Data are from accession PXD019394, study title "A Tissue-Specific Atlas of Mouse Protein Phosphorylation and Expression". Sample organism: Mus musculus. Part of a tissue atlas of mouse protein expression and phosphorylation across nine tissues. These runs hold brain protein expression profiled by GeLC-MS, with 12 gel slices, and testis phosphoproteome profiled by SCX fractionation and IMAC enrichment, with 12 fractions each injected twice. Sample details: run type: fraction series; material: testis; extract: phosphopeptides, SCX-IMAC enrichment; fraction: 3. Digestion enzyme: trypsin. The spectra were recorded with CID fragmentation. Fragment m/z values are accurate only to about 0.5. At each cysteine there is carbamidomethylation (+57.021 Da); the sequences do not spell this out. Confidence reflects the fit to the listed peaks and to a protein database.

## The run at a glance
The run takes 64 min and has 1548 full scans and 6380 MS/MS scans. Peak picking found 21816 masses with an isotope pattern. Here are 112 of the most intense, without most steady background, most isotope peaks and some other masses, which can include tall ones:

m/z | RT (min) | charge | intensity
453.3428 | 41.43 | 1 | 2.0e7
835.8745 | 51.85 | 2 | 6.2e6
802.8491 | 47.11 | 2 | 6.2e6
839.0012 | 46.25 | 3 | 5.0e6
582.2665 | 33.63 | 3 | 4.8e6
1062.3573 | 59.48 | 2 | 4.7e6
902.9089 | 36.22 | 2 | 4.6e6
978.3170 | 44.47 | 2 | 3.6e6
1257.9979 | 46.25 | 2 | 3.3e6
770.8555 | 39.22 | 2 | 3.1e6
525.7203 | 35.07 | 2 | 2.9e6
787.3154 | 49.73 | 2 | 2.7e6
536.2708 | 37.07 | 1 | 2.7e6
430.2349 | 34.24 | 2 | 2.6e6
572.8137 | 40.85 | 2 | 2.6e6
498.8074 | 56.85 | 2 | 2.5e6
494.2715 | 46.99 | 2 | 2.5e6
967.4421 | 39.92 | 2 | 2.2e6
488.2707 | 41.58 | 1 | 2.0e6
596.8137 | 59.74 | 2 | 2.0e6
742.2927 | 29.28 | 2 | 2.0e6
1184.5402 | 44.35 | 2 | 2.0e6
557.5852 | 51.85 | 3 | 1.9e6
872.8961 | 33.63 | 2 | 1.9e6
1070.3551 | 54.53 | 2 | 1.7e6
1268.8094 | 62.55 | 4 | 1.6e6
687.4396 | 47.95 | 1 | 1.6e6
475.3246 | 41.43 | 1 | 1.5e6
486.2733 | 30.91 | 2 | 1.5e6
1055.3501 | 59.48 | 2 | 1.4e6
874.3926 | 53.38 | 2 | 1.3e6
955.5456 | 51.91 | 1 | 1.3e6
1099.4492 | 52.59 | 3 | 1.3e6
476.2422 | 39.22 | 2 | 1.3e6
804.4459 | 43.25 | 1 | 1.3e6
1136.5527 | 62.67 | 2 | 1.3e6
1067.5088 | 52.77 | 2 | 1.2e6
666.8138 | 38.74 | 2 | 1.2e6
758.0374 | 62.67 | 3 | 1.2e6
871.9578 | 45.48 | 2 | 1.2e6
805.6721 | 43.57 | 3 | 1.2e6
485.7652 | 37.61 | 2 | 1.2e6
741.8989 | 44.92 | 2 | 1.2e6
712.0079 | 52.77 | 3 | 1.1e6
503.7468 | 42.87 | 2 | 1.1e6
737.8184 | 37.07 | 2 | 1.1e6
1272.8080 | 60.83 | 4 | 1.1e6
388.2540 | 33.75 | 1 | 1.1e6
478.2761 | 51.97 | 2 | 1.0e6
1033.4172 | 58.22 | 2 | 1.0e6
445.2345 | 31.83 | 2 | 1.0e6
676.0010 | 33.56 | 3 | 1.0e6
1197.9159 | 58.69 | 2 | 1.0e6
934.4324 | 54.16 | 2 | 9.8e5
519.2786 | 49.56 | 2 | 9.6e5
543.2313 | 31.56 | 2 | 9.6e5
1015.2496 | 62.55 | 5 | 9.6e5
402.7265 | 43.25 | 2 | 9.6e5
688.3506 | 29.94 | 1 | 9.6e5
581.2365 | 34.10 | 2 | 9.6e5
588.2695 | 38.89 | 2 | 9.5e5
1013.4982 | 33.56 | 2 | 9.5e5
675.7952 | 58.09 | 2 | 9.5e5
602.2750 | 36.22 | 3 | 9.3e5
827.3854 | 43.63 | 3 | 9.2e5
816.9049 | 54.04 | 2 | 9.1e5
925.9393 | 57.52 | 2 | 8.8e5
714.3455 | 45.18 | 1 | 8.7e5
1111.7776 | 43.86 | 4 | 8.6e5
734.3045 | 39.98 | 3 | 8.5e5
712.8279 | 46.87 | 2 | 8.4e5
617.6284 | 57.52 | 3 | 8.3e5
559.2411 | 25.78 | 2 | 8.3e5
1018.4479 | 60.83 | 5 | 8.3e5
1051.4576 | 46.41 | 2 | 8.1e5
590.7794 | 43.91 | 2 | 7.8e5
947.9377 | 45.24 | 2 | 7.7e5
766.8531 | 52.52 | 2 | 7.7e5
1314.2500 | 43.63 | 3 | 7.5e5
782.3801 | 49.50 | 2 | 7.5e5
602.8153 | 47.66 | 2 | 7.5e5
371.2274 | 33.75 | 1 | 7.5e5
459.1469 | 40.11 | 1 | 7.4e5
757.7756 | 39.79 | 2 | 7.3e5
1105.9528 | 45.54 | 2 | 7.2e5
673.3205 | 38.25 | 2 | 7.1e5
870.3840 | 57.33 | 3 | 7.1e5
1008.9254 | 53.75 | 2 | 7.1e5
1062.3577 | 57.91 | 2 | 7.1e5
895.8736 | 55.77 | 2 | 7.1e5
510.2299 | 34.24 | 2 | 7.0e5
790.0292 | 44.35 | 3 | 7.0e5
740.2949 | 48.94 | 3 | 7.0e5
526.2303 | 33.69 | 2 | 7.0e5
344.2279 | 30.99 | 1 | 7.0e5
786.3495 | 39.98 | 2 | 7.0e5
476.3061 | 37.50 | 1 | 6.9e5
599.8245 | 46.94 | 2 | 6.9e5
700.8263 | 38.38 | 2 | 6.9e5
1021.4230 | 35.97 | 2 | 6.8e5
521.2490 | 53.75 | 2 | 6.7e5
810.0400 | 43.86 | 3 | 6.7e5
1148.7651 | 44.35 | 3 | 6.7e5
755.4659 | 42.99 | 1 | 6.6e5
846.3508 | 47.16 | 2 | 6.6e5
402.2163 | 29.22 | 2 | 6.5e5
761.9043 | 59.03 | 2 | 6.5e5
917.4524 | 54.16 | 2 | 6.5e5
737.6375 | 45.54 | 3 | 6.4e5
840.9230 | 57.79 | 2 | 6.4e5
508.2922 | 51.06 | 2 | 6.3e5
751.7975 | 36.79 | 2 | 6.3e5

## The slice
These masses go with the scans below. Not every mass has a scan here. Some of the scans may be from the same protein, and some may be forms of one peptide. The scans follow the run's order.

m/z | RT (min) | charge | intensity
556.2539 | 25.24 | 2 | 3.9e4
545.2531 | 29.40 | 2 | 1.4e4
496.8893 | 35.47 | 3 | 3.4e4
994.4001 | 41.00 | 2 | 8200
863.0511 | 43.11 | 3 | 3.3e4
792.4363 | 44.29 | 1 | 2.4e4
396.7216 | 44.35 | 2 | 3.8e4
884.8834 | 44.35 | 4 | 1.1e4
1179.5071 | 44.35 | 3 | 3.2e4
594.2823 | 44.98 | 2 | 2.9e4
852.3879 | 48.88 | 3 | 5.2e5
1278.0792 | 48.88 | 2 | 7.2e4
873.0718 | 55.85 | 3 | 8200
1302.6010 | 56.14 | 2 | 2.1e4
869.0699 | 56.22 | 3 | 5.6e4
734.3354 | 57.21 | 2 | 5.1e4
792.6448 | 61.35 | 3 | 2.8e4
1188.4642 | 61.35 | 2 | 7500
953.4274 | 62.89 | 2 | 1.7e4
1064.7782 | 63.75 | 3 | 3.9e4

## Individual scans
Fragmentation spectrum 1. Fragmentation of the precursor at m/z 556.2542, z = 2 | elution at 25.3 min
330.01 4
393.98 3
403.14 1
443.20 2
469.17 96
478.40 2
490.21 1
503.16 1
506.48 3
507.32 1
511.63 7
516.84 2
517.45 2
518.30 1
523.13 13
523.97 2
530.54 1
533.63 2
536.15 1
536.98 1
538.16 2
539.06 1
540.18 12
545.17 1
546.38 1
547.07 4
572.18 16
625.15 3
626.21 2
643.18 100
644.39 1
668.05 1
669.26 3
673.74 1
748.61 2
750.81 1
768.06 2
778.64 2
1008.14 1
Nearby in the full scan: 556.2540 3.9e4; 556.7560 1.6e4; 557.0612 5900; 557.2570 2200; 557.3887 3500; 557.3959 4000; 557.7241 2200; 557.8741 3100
Marked peaks:
- 469.17: y5
- 540.18: y6 +A
- 669.26: y7 +E
- 572.18: b5
- 643.18: b6 +A
- 523.13: y6-NH3
- 625.15: b6-H2O
- 547.07: precursor-H2O²⁺
- 523.97: y6-NH3 M+1
Peptide call: DQAQEAPPGQA (confidence 90%)
Protein: Dipeptidyl peptidase 3 (Dpp3, Q3THP1)

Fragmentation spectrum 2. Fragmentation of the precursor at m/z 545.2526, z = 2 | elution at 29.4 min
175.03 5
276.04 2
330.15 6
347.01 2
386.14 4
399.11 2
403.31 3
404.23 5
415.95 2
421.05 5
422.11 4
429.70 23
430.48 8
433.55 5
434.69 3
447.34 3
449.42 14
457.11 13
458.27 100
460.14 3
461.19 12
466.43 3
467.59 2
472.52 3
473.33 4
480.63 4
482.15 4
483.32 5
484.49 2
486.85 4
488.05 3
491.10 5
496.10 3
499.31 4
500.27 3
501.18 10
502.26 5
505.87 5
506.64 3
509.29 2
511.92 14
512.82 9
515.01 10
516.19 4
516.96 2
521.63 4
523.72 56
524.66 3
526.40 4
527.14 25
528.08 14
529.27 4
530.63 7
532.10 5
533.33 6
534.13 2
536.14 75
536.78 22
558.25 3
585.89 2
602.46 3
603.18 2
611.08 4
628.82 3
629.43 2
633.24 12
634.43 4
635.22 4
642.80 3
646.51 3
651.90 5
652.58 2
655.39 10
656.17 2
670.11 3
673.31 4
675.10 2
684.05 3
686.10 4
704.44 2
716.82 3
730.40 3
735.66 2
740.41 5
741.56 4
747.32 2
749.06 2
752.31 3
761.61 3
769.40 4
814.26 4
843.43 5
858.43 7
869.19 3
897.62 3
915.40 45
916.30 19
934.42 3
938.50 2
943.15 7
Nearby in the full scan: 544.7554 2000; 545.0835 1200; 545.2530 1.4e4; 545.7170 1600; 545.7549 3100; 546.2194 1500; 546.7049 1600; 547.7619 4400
Marked peaks:
- 276.04: y2 +EK
- 404.23: y4 +GA
- 461.19: y5 +G
- 633.24: y7 +TA
- 858.43: y10 +PGA
- 429.70: y10²⁺
- 915.40: y11 +G
- 458.27: y11²⁺
- 175.03: b1 +(+43.01)-M
- 457.11: b5
- 558.25: b6 +T
- 814.26: b10
- 330.15: y3-NH3
- 449.42: y11-H2O²⁺
- 536.14: precursor-H2O²⁺
- 634.43: y7 M+1
- 916.30: y11 M+1
Peptide call: (+43.01)-MGPGATAGGAEK (confidence 90%)
Protein: Ras-related protein Rab-1A (Rab1a, P62821)

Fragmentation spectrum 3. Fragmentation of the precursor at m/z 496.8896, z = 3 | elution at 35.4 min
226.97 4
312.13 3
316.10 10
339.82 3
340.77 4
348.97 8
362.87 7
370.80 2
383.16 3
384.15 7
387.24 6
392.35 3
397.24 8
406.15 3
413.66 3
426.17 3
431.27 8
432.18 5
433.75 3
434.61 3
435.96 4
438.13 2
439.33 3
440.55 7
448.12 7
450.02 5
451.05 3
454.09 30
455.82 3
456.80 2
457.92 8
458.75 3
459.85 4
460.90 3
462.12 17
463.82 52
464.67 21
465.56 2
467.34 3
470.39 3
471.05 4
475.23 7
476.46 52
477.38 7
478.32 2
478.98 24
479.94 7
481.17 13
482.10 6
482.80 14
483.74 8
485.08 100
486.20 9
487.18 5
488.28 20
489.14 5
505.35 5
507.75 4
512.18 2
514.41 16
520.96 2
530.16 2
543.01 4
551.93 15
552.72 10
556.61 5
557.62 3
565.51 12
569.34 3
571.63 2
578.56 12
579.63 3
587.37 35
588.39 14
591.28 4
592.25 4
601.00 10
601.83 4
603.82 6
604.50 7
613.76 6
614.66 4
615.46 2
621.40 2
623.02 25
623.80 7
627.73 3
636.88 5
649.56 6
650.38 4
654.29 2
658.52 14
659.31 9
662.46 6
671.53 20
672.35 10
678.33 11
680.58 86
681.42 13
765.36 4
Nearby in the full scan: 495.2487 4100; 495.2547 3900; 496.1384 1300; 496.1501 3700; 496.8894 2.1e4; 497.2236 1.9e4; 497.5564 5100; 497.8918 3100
Marked peaks: -
Peptide call: no confident match

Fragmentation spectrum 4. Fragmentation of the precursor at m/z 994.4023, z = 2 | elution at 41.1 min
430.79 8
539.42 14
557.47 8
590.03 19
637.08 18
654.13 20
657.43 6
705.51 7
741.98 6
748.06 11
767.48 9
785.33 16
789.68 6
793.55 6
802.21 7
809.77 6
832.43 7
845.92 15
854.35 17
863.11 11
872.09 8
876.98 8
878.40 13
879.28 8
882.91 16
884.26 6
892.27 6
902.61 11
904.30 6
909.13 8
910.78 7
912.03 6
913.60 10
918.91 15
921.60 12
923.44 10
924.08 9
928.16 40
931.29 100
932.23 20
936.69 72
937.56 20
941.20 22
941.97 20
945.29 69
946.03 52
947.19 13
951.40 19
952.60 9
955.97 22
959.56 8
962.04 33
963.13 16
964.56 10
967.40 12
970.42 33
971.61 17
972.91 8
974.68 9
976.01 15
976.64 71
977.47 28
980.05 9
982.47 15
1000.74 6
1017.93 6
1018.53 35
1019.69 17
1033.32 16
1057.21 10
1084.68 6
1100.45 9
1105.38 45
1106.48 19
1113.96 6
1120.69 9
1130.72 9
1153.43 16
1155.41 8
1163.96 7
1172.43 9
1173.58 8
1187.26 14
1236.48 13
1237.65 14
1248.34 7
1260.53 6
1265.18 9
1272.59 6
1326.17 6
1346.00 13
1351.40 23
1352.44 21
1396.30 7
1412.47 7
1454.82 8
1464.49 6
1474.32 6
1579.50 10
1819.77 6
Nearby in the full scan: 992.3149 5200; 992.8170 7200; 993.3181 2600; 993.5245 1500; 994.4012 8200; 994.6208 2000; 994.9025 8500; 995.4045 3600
Marked peaks:
- 590.03: y5
- 931.29: y8 +PED
- 1018.53: y9 +S
- 1105.38: y10 +S
- 1236.48: y11 +M
- 1351.40: y12 +D
- 1464.49: y13 +L
- 1579.50: y14 +D
- 854.35: y15²⁺ +Q
- 910.78: y16²⁺ +L
- 637.08: b5
- 970.42: b8 +DMS
- 1057.21: b9 +S
- 654.13: b6-H3PO4
- 785.33: b7-H3PO4
- 872.09: b8-H3PO4
- 945.29: precursor-H3PO4²⁺
- 932.23: y8 M+1
- 971.61: b8 M+1
- 1019.69: y9 M+1
- 1106.48: y10 M+1
- 1352.44: y12 M+1
Peptide call: S(+79.97)LQDLDMSSPEDEGQTR (confidence 99%)
Protein: Bromodomain-containing protein 7 (Brd7, O88665)

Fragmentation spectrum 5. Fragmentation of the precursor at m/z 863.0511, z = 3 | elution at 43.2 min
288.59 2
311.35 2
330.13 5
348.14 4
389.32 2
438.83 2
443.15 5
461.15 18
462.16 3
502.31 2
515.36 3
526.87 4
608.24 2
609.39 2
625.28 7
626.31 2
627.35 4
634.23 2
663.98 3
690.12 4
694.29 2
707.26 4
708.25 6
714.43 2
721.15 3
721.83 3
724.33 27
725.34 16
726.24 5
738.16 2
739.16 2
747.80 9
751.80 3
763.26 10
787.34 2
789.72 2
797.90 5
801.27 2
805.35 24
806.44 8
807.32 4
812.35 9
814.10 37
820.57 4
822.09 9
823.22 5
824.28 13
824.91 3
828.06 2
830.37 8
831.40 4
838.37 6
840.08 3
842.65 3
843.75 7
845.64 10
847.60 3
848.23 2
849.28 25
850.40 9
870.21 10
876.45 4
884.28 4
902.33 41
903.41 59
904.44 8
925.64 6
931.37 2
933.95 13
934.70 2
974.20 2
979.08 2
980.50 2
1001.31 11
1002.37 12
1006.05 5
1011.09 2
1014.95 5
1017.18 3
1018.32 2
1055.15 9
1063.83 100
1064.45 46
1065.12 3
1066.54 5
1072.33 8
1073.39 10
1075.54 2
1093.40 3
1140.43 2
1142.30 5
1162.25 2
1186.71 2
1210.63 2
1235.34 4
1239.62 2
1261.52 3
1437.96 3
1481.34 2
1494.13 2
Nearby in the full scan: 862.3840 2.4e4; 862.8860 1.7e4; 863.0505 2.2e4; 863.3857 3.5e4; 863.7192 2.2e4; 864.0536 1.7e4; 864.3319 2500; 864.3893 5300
Marked peaks:
- 763.26: y7
- 876.45: y8 +I
- 1072.33: y10 +PV
- 747.80: y14²⁺
- 870.21: y16²⁺ +PM(+15.99)
- 933.95: y17²⁺ +Q
- 1063.83: y19²⁺ +PY
- 348.14: b3 +VM(+15.99)T
- 461.15: b4 +I
- 721.15: b6 +PY
- 849.28: b7 +Q
- 1093.40: b9 +PM(+15.99)
- 1261.52: b11 +PA
- 812.35: y15-H2O²⁺
- 330.13: b3-H2O
- 443.15: b4-H2O
- 830.37: precursor-H3PO4³⁺
- 462.16: b4 M+1
- 850.40: b7 M+1
Peptide call: VM(+15.99)TIPYQPM(+15.99)PASS(+79.97)PVICAGGQDR (confidence 75%); or VM(+15.99)TIPYQPM(+15.99)PAS(+79.97)SPVICAGGQDR (confidence 20%)
Protein: Poly(rC)-binding protein 1 (Pcbp1, P60335)

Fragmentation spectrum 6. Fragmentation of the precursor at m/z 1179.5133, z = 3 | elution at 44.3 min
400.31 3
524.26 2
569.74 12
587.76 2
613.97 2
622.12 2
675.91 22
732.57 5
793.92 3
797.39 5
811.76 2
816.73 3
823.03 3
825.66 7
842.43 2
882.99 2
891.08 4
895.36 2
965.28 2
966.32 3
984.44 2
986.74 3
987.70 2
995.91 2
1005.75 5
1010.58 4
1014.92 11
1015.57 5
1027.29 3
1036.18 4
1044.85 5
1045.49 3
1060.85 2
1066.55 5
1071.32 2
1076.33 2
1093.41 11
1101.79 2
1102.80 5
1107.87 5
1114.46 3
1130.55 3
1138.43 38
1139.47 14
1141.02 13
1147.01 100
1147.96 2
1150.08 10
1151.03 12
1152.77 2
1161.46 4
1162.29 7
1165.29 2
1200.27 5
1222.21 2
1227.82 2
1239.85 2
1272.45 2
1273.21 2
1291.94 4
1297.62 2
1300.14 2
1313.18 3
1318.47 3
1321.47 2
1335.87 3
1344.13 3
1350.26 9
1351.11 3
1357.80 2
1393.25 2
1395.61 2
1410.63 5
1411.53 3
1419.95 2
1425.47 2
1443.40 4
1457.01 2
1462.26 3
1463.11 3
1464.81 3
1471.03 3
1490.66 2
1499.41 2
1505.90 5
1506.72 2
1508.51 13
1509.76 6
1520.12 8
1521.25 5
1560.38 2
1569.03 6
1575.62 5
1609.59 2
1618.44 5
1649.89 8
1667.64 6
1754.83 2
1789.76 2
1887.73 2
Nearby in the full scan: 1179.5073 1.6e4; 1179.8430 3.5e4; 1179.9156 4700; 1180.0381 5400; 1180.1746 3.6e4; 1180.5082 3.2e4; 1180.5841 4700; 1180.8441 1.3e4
Marked peaks:
- 400.31: y4
- 1138.43: y11
- 569.74: y11²⁺
- 1350.26: y13 +PD
- 675.91: y13²⁺
- 1649.89: y16 +GEL
- 882.99: y17²⁺ +D
- 1014.92: y19²⁺ +PS(+79.97)
- 1071.32: y20²⁺ +L
- 1395.61: b13
- 1508.51: b14 +L
- 1887.73: b17 +PS(+79.97)D
- 1575.62: y15-NH3
- 1272.45: y24-H3PO4²⁺
- 965.28: b10-NH3
- 1410.63: b14-H3PO4
- 1789.76: b17-H3PO4
- 1044.85: b20-H3PO4²⁺
- 1151.03: b22-H3PO4²⁺
- 1520.12: b29-H3PO4²⁺
- 1618.44: b31-H3PO4²⁺
- 1093.41: b21-H3PO4²⁺ or b11-NH3
- 1147.01: precursor-H3PO4³⁺
- 1139.47: y11 M+1
- 1351.11: y13 M+1
- 1411.53: b14-H3PO4 M+1
Peptide call: DGS(+79.97)GENLAASQERLPS(+79.97)DGELPDPGPCAQQPVGK (confidence 85%)
Protein: MKIAA4127 protein (Bltp3a, Q570Z6)

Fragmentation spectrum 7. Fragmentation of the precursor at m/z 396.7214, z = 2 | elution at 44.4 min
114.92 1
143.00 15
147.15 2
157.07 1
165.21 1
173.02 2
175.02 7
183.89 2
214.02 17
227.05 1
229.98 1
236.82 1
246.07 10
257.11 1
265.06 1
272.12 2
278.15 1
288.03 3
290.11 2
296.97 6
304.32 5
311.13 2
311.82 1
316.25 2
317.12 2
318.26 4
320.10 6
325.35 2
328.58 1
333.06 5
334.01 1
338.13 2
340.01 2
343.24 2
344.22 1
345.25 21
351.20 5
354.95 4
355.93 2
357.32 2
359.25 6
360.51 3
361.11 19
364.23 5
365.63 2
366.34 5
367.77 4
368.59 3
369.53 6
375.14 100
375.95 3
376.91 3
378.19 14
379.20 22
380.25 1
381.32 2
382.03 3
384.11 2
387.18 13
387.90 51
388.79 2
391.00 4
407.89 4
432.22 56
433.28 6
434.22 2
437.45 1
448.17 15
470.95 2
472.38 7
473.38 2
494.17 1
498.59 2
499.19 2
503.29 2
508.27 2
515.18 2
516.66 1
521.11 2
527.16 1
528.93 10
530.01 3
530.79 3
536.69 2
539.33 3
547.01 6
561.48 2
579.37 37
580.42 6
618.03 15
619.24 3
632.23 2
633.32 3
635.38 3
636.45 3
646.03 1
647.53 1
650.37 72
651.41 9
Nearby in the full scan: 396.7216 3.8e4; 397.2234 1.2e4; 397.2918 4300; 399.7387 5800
Marked peaks:
- 175.02: y1 +R
- 246.07: y2 +A
- 345.25: y3 +V
- 432.22: y4 +S
- 579.37: y5 +F
- 650.37: y6 +A
- 143.00: b1 +(+43.01)-V
- 214.02: b2 +A
- 361.11: b3 +F
- 448.17: b4 +S
- 632.23: y6-H2O
- 633.32: y6-NH3
- 333.06: a3
- 387.90: precursor-H2O²⁺
- 433.28: y4 M+1
- 580.42: y5 M+1
- 651.41: y6 M+1
Peptide call: (+43.01)-VAFSVAR (confidence 85%)
Protein: Large ribosomal subunit protein uL3 (Rpl3, P27659)

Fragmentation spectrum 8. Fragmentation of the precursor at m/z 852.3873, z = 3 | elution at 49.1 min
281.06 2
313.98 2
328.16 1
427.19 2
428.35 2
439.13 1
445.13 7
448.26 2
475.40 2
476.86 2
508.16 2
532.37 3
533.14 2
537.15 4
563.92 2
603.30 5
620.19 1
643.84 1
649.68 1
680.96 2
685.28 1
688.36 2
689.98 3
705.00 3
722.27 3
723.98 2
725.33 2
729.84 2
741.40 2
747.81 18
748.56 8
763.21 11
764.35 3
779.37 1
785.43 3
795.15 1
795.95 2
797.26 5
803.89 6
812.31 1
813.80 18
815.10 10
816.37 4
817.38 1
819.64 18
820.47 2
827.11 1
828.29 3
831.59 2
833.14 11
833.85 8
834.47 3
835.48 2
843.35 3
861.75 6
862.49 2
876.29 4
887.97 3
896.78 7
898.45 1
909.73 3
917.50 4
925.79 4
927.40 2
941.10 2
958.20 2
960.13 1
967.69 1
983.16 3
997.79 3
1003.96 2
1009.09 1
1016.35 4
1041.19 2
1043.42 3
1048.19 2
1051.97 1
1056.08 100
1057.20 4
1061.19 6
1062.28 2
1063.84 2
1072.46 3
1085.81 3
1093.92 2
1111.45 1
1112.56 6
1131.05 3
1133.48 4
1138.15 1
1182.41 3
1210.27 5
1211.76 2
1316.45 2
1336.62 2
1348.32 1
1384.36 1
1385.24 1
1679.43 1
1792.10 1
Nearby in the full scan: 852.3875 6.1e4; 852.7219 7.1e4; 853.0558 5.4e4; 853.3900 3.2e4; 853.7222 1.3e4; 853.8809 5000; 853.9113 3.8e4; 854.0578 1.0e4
Marked peaks:
- 603.30: y6
- 763.21: y7 +C
- 876.29: y8 +I
- 1072.46: y10 +PV
- 747.81: y14²⁺
- 813.80: y15²⁺ +M
- 861.75: y16²⁺ +P
- 925.79: y17²⁺ +Q
- 1056.08: y19²⁺ +PY
- 1112.56: y20²⁺ +I
- 445.13: b4
- 833.14: b7 +PYQ
- 896.78: b16²⁺
- 1133.48: b21²⁺
- 313.98: b3-H2O
- 427.19: b4-H2O
- 815.10: b7-H2O
- 816.37: b7-NH3
- 1043.42: b9-H2O
- 887.97: b16-H2O²⁺
- 819.64: precursor-H3PO4³⁺
- 817.38: b7-NH3 M+1
Peptide call: VMTIPYQPMPASS(+79.97)PVICAGGQDR (confidence 90%); or VMTIPYQPMPAS(+79.97)SPVICAGGQDR (confidence 5%)
Protein: Poly(rC)-binding protein 1 (Pcbp1, P60335)

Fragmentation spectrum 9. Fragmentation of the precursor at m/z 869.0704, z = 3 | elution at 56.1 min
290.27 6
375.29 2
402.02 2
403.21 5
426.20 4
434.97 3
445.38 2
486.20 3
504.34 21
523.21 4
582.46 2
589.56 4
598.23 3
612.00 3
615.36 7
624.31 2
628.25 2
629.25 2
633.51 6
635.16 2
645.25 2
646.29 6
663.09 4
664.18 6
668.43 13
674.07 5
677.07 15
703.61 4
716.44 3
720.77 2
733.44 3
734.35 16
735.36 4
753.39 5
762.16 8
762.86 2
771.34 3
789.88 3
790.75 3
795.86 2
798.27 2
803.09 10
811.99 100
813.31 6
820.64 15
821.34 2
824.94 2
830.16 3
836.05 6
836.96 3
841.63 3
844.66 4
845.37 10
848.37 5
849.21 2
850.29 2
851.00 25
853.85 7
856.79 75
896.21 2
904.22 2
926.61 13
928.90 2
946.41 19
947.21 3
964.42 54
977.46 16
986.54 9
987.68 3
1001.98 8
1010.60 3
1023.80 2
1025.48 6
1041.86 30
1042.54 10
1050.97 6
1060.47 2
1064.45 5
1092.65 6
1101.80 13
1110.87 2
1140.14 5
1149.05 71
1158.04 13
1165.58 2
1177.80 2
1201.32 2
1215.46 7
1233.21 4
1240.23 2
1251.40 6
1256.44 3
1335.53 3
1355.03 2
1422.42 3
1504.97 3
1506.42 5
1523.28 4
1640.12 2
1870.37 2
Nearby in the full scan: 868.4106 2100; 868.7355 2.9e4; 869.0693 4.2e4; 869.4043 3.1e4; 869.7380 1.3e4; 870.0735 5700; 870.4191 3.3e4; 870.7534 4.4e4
Marked peaks:
- 290.27: y2 +DR
- 403.21: y3 +L
- 504.34: y4 +T
- 734.35: y6 +TE
- 964.42: y8 +TE
- 733.44: y13²⁺
- 1025.48: b10
- 677.07: b13²⁺ +NTL
- 720.77: b14²⁺ +S
- 771.34: b15²⁺ +T
- 820.64: b16²⁺ +V
- 986.54: b19²⁺ +TET
- 1050.97: b20²⁺ +E
- 1101.80: b21²⁺ +T
- 1158.04: b22²⁺ +L
- 486.20: y4-H2O
- 615.36: y5-H2O
- 716.44: y6-H2O
- 845.37: y7-H2O
- 946.41: y8-H2O
- 664.18: b7-H2O
- 798.27: b9-H3PO4
- 1335.53: b13-H2O
- 668.43: b13-H2O²⁺
- 811.99: b16-H2O²⁺
- 977.46: b19-H2O²⁺
- 1001.98: b20-H3PO4²⁺
- 1041.86: b20-H2O²⁺
- 1149.05: b22-H2O²⁺
- 735.36: y6 M+1
- 947.21: y8-H2O M+1
Peptide call: VPS(+79.97)SGSSTLENTLSTVTETETLDR isolated at M+1 (confidence 30%); or VPSS(+79.97)GSSTLENTLSTVTETETLDR isolated at M+1 (confidence 30%); or VPSSGS(+79.97)STLENTLSTVTETETLDR isolated at M+1 (confidence 15%); or VPSSGSS(+79.97)TLENTLSTVTETETLDR isolated at M+1 (confidence 15%)
Protein: Protein TALPID3 (Talpid3, E9PV87)

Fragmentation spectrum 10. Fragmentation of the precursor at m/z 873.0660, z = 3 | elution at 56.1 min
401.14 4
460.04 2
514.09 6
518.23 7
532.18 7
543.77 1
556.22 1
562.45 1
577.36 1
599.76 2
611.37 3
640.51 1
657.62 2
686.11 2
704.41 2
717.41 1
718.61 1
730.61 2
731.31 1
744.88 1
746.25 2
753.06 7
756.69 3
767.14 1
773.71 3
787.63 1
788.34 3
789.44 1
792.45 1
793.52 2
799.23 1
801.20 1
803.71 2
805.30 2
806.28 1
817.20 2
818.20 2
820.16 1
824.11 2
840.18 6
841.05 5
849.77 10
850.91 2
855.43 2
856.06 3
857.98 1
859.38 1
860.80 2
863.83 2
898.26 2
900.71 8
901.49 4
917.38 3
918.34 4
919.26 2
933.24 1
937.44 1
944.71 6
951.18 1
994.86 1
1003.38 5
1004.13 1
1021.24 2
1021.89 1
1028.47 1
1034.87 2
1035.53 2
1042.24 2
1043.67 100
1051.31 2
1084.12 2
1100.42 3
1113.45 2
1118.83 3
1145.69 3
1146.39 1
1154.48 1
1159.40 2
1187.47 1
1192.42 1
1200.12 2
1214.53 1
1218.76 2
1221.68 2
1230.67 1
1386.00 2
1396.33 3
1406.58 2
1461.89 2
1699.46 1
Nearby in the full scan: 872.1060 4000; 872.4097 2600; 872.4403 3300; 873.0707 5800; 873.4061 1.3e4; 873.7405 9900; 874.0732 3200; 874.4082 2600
Marked peaks:
- 518.23: y9²⁺
- 1221.68: y10 +W
- 753.06: y13²⁺ +PGE
- 788.34: y14²⁺ +A
- 944.71: y17²⁺ +SPQ
- 1043.67: y19²⁺ +PT
- 532.18: b5
- 730.61: b7 +PT
- 1113.45: b11
- 803.71: y15-H3PO4²⁺
- 401.14: b4-H2O
Peptide call: SMSLIPTSPQAPGEWPS(+79.97)PEELGAR (confidence 90%)
Protein: Protein Smaug homolog 2 (Samd4b, Q80XS6)

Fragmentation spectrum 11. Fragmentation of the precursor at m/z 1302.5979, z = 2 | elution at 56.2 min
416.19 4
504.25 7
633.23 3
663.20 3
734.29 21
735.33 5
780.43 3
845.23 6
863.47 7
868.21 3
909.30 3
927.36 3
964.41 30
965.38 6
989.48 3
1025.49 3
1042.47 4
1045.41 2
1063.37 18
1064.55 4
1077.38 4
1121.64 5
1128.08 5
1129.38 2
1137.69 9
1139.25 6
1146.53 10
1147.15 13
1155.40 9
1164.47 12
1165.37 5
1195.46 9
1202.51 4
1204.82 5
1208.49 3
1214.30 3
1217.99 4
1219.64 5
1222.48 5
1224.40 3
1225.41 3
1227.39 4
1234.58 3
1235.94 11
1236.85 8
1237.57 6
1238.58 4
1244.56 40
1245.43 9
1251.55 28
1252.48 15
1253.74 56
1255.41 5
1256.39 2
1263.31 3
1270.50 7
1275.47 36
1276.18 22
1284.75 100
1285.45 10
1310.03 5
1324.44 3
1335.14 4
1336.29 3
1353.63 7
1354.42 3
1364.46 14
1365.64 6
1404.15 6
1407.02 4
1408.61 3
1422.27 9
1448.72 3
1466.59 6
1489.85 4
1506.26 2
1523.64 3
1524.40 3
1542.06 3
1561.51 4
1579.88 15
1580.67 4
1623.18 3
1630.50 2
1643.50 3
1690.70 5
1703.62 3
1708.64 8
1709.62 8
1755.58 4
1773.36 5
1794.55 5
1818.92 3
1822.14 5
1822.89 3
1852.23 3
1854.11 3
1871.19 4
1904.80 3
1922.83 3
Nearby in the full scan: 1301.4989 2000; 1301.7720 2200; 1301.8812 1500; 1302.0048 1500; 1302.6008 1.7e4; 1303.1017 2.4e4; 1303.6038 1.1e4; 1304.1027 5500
Marked peaks:
- 504.25: y4
- 633.23: y5 +E
- 734.29: y6 +T
- 863.47: y7 +E
- 964.41: y8 +T
- 1063.37: y9 +V
- 1164.47: y10 +T
- 1251.55: y11 +S
- 1364.46: y12 +L
- 1579.88: y14 +NT
- 1708.64: y15 +E
- 1922.83: y17 +TL
- 1025.49: b10
- 1139.25: b11 +N
- 1353.63: b13 +TL
- 845.23: y7-H2O
- 1045.41: y9-H2O
- 1146.53: y10-H2O
- 1234.58: y11-NH3
- 1448.72: y13-NH3
- 1690.70: y15-H2O
- 1904.80: y17-H2O
- 1155.40: y22-H3PO4²⁺
- 1195.46: y22-H2O²⁺
- 927.36: b10-H3PO4
- 1222.48: b12-H2O
- 1255.41: b13-H3PO4
- 1523.64: b15-H2O
- 868.21: a9
- 1253.74: precursor-H3PO4²⁺
- 735.33: y6 M+1
- 965.38: y8 M+1
- 1064.55: y9 M+1
- 1165.37: y10 M+1
- 1252.48: y11 M+1
- 1256.39: b13-H3PO4 M+1
- 1365.64: y12 M+1
- 1709.62: y15 M+1
Peptide call: VPS(+79.97)SGSSTLENTLSTVTETETLDR (confidence 40%); or VPSS(+79.97)GSSTLENTLSTVTETETLDR (confidence 30%); or VPSSGSS(+79.97)TLENTLSTVTETETLDR (confidence 15%); or VPSSGS(+79.97)STLENTLSTVTETETLDR (confidence 15%)
Protein: Protein TALPID3 (Talpid3, E9PV87)

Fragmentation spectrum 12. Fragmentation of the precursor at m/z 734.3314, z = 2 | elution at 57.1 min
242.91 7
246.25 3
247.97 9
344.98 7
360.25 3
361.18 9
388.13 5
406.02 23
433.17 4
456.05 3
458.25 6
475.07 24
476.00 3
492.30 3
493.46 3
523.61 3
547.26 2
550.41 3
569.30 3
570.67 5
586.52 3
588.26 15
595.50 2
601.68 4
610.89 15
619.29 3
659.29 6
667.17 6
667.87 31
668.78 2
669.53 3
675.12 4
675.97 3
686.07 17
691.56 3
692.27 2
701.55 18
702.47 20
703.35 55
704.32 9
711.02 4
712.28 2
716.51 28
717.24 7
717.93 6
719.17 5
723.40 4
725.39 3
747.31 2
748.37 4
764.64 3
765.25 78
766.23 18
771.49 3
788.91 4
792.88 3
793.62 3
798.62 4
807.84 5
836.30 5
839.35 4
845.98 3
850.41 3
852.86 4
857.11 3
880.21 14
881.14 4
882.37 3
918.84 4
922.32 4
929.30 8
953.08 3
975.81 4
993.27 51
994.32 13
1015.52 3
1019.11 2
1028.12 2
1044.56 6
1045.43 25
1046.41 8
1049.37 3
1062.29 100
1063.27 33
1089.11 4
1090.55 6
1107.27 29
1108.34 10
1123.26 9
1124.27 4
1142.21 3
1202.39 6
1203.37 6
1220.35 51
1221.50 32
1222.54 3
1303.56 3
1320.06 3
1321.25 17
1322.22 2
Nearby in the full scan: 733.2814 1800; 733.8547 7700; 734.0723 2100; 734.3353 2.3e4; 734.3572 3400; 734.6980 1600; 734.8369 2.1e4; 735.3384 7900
Marked peaks:
- 247.97: y2 +ND
- 361.18: y3 +L
- 475.07: y4 +N
- 588.26: y5 +L
- 703.35: y6 +D
- 1062.29: y9 +PDF
- 242.91: b2 +EL
- 406.02: b3 +Y
- 765.25: b6 +PDF
- 880.21: b7 +D
- 993.27: b8 +L
- 1107.27: b9 +N
- 1220.35: b10 +L
- 686.07: y6-NH3
- 388.13: b3-H2O
- 1202.39: b10-H2O
- 1203.37: b10-NH3
- 476.00: y4 M+1
- 704.32: y6 M+1
- 766.23: b6 M+1
- 881.14: b7 M+1
- 994.32: b8 M+1
- 1063.27: y9 M+1
- 1108.34: b9 M+1
- 1221.50: b10 M+1
Peptide call: ELYPDFDLNLND (confidence 90%)
Protein: DNA repair protein SWI5 homolog (Swi5, Q8K3D3)

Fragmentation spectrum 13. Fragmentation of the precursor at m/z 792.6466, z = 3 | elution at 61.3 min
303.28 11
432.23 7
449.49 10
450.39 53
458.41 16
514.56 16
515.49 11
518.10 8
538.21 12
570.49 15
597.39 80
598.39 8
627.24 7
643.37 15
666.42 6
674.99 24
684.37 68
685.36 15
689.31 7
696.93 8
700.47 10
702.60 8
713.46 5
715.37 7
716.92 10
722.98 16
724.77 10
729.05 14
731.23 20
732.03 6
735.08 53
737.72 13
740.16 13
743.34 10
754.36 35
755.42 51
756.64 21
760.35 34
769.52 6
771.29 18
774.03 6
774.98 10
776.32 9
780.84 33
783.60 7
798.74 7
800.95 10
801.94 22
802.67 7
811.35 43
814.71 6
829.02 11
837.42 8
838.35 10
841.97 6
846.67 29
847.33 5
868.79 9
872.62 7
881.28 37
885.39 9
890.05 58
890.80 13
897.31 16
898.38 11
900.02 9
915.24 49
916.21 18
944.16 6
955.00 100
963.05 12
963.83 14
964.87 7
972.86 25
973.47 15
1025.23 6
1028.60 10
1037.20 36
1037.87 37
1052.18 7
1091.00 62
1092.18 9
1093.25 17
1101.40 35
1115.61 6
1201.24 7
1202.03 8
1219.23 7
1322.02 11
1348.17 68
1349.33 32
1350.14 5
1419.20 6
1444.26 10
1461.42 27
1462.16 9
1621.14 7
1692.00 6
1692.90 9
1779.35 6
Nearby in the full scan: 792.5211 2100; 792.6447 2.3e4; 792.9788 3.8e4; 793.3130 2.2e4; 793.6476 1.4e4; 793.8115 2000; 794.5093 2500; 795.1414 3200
Marked peaks:
- 303.28: y2 +QR
- 450.39: y3 +F
- 597.39: y4 +F
- 684.37: y5 +S
- 755.42: y6 +A
- 915.24: y7 +C
- 458.41: y7²⁺
- 643.37: y10²⁺ +KEL
- 716.92: y11²⁺ +F
- 972.86: y15²⁺
- 735.08: y17³⁺ +EE
- 829.02: b6
- 944.16: b7 +D
- 1219.23: b9 +FK
- 1348.17: b10 +E
- 674.99: b10²⁺
- 1461.42: b11 +L
- 811.35: b12²⁺ +C
- 846.67: b13²⁺ +A
- 890.80: b14²⁺ +S
- 1101.40: b17²⁺ +FFQ
- 897.31: y7-H2O
- 570.49: y9-H2O²⁺
- 881.28: b14-H2O²⁺
- 955.00: b15-H2O²⁺
- 731.23: b6-H3PO4 or b11²⁺
- 963.83: b15²⁺ or y15-H2O²⁺
- 1037.20: b16²⁺ or y16²⁺
- 760.35: precursor-H3PO4³⁺
- 598.39: y4 M+1
- 685.36: y5 M+1
- 898.38: y7-H2O M+1
- 916.21: y7 M+1
- 1349.33: b10 M+1
Peptide call: (+42.01)-MEES(+79.97)DDDFKELCASFFQR (confidence 99%)
Protein: SLX4 structure-specific endonuclease subunit homolog (S. cerevisiae) (Slx4, E9Q0M1)

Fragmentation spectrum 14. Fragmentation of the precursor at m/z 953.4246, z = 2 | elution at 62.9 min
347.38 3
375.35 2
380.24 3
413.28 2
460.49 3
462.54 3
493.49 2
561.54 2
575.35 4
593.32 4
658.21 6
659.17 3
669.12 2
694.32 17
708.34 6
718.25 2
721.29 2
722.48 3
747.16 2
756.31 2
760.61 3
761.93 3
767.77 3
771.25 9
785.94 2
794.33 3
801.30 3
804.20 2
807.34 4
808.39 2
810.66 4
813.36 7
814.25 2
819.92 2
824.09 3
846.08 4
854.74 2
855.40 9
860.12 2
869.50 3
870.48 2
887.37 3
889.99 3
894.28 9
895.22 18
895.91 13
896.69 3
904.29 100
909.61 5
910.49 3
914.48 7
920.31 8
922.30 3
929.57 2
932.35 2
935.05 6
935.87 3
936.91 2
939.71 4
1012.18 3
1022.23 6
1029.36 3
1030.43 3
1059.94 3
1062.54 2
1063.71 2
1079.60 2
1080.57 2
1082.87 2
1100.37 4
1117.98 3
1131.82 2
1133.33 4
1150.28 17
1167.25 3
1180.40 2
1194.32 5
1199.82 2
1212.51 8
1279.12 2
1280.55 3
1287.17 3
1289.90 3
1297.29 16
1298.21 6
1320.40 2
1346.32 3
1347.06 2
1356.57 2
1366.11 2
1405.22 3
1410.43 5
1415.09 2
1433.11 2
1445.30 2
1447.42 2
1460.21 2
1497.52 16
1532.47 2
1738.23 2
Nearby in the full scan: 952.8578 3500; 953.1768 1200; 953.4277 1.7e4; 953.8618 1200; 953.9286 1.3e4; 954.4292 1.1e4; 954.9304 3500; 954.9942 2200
Marked peaks:
- 894.28: y7
- 1022.23: y8 +Q
- 1150.28: y9 +Q
- 1297.29: y10 +F
- 1410.43: y11 +L
- 1497.52: y12 +S
- 1012.18: b8
- 1133.33: y9-NH3
- 658.21: b6-H3PO4
- 1100.37: b9-H3PO4
- 1180.40: b9-H2O
- 1346.32: b11-H3PO4
- 1532.47: b13-H3PO4
- 904.29: precursor-H3PO4²⁺
- 659.17: b6-H3PO4 M+1
- 1298.21: y10 M+1
Peptide call: S(+79.97)LQSLFQQWDMSVEK (confidence 98%)
Protein: Predicted gene 1140 (Gm14692, A2BH01)

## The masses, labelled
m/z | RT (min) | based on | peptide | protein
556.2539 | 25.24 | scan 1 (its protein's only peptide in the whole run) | DQAQEAPPGQA | Dpp3 (rests on one peptide)
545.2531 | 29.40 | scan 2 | (+43.01)-MGPGATAGGAEK | Rab1a
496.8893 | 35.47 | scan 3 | no label | -
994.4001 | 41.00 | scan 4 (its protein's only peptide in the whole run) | S(+79.97)LQDLDMSSPEDEGQTR | Brd7 (rests on one peptide)
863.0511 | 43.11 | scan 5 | VM(+15.99)TIPYQPM(+15.99)PASS(+79.97)PVICAGGQDR (site uncertain) | Pcbp1
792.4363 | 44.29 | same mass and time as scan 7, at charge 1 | (+43.01)-VAFSVAR | Rpl3
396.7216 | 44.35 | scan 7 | (+43.01)-VAFSVAR | Rpl3
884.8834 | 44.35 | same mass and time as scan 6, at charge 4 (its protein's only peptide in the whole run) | DGS(+79.97)GENLAASQERLPS(+79.97)DGELPDPGPCAQQPVGK | Bltp3a (rests on one peptide)
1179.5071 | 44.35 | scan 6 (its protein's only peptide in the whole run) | DGS(+79.97)GENLAASQERLPS(+79.97)DGELPDPGPCAQQPVGK | Bltp3a (rests on one peptide)
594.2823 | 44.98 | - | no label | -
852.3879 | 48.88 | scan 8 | VMTIPYQPMPASS(+79.97)PVICAGGQDR (site uncertain) | Pcbp1
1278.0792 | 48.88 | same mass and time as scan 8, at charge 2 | VMTIPYQPMPASS(+79.97)PVICAGGQDR (site uncertain) | Pcbp1
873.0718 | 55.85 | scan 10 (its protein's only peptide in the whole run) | SMSLIPTSPQAPGEWPS(+79.97)PEELGAR | Samd4b (rests on one peptide)
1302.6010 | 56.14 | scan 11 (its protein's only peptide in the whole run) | VPS(+79.97)SGSSTLENTLSTVTETETLDR (site uncertain) | Talpid3 (rests on one peptide)
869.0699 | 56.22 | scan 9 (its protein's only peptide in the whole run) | VPS(+79.97)SGSSTLENTLSTVTETETLDR isolated at M+1 (site uncertain) | Talpid3 (rests on one peptide)
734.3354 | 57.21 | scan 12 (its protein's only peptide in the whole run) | ELYPDFDLNLND | Swi5 (rests on one peptide)
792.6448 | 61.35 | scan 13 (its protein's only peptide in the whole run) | (+42.01)-MEES(+79.97)DDDFKELCASFFQR | Slx4 (rests on one peptide)
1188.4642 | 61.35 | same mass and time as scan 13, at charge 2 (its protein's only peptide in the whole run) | (+42.01)-MEES(+79.97)DDDFKELCASFFQR | Slx4 (rests on one peptide)
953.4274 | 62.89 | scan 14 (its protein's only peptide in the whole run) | S(+79.97)LQSLFQQWDMSVEK | Predicted gene 1140 (A2BH01) (rests on one peptide)
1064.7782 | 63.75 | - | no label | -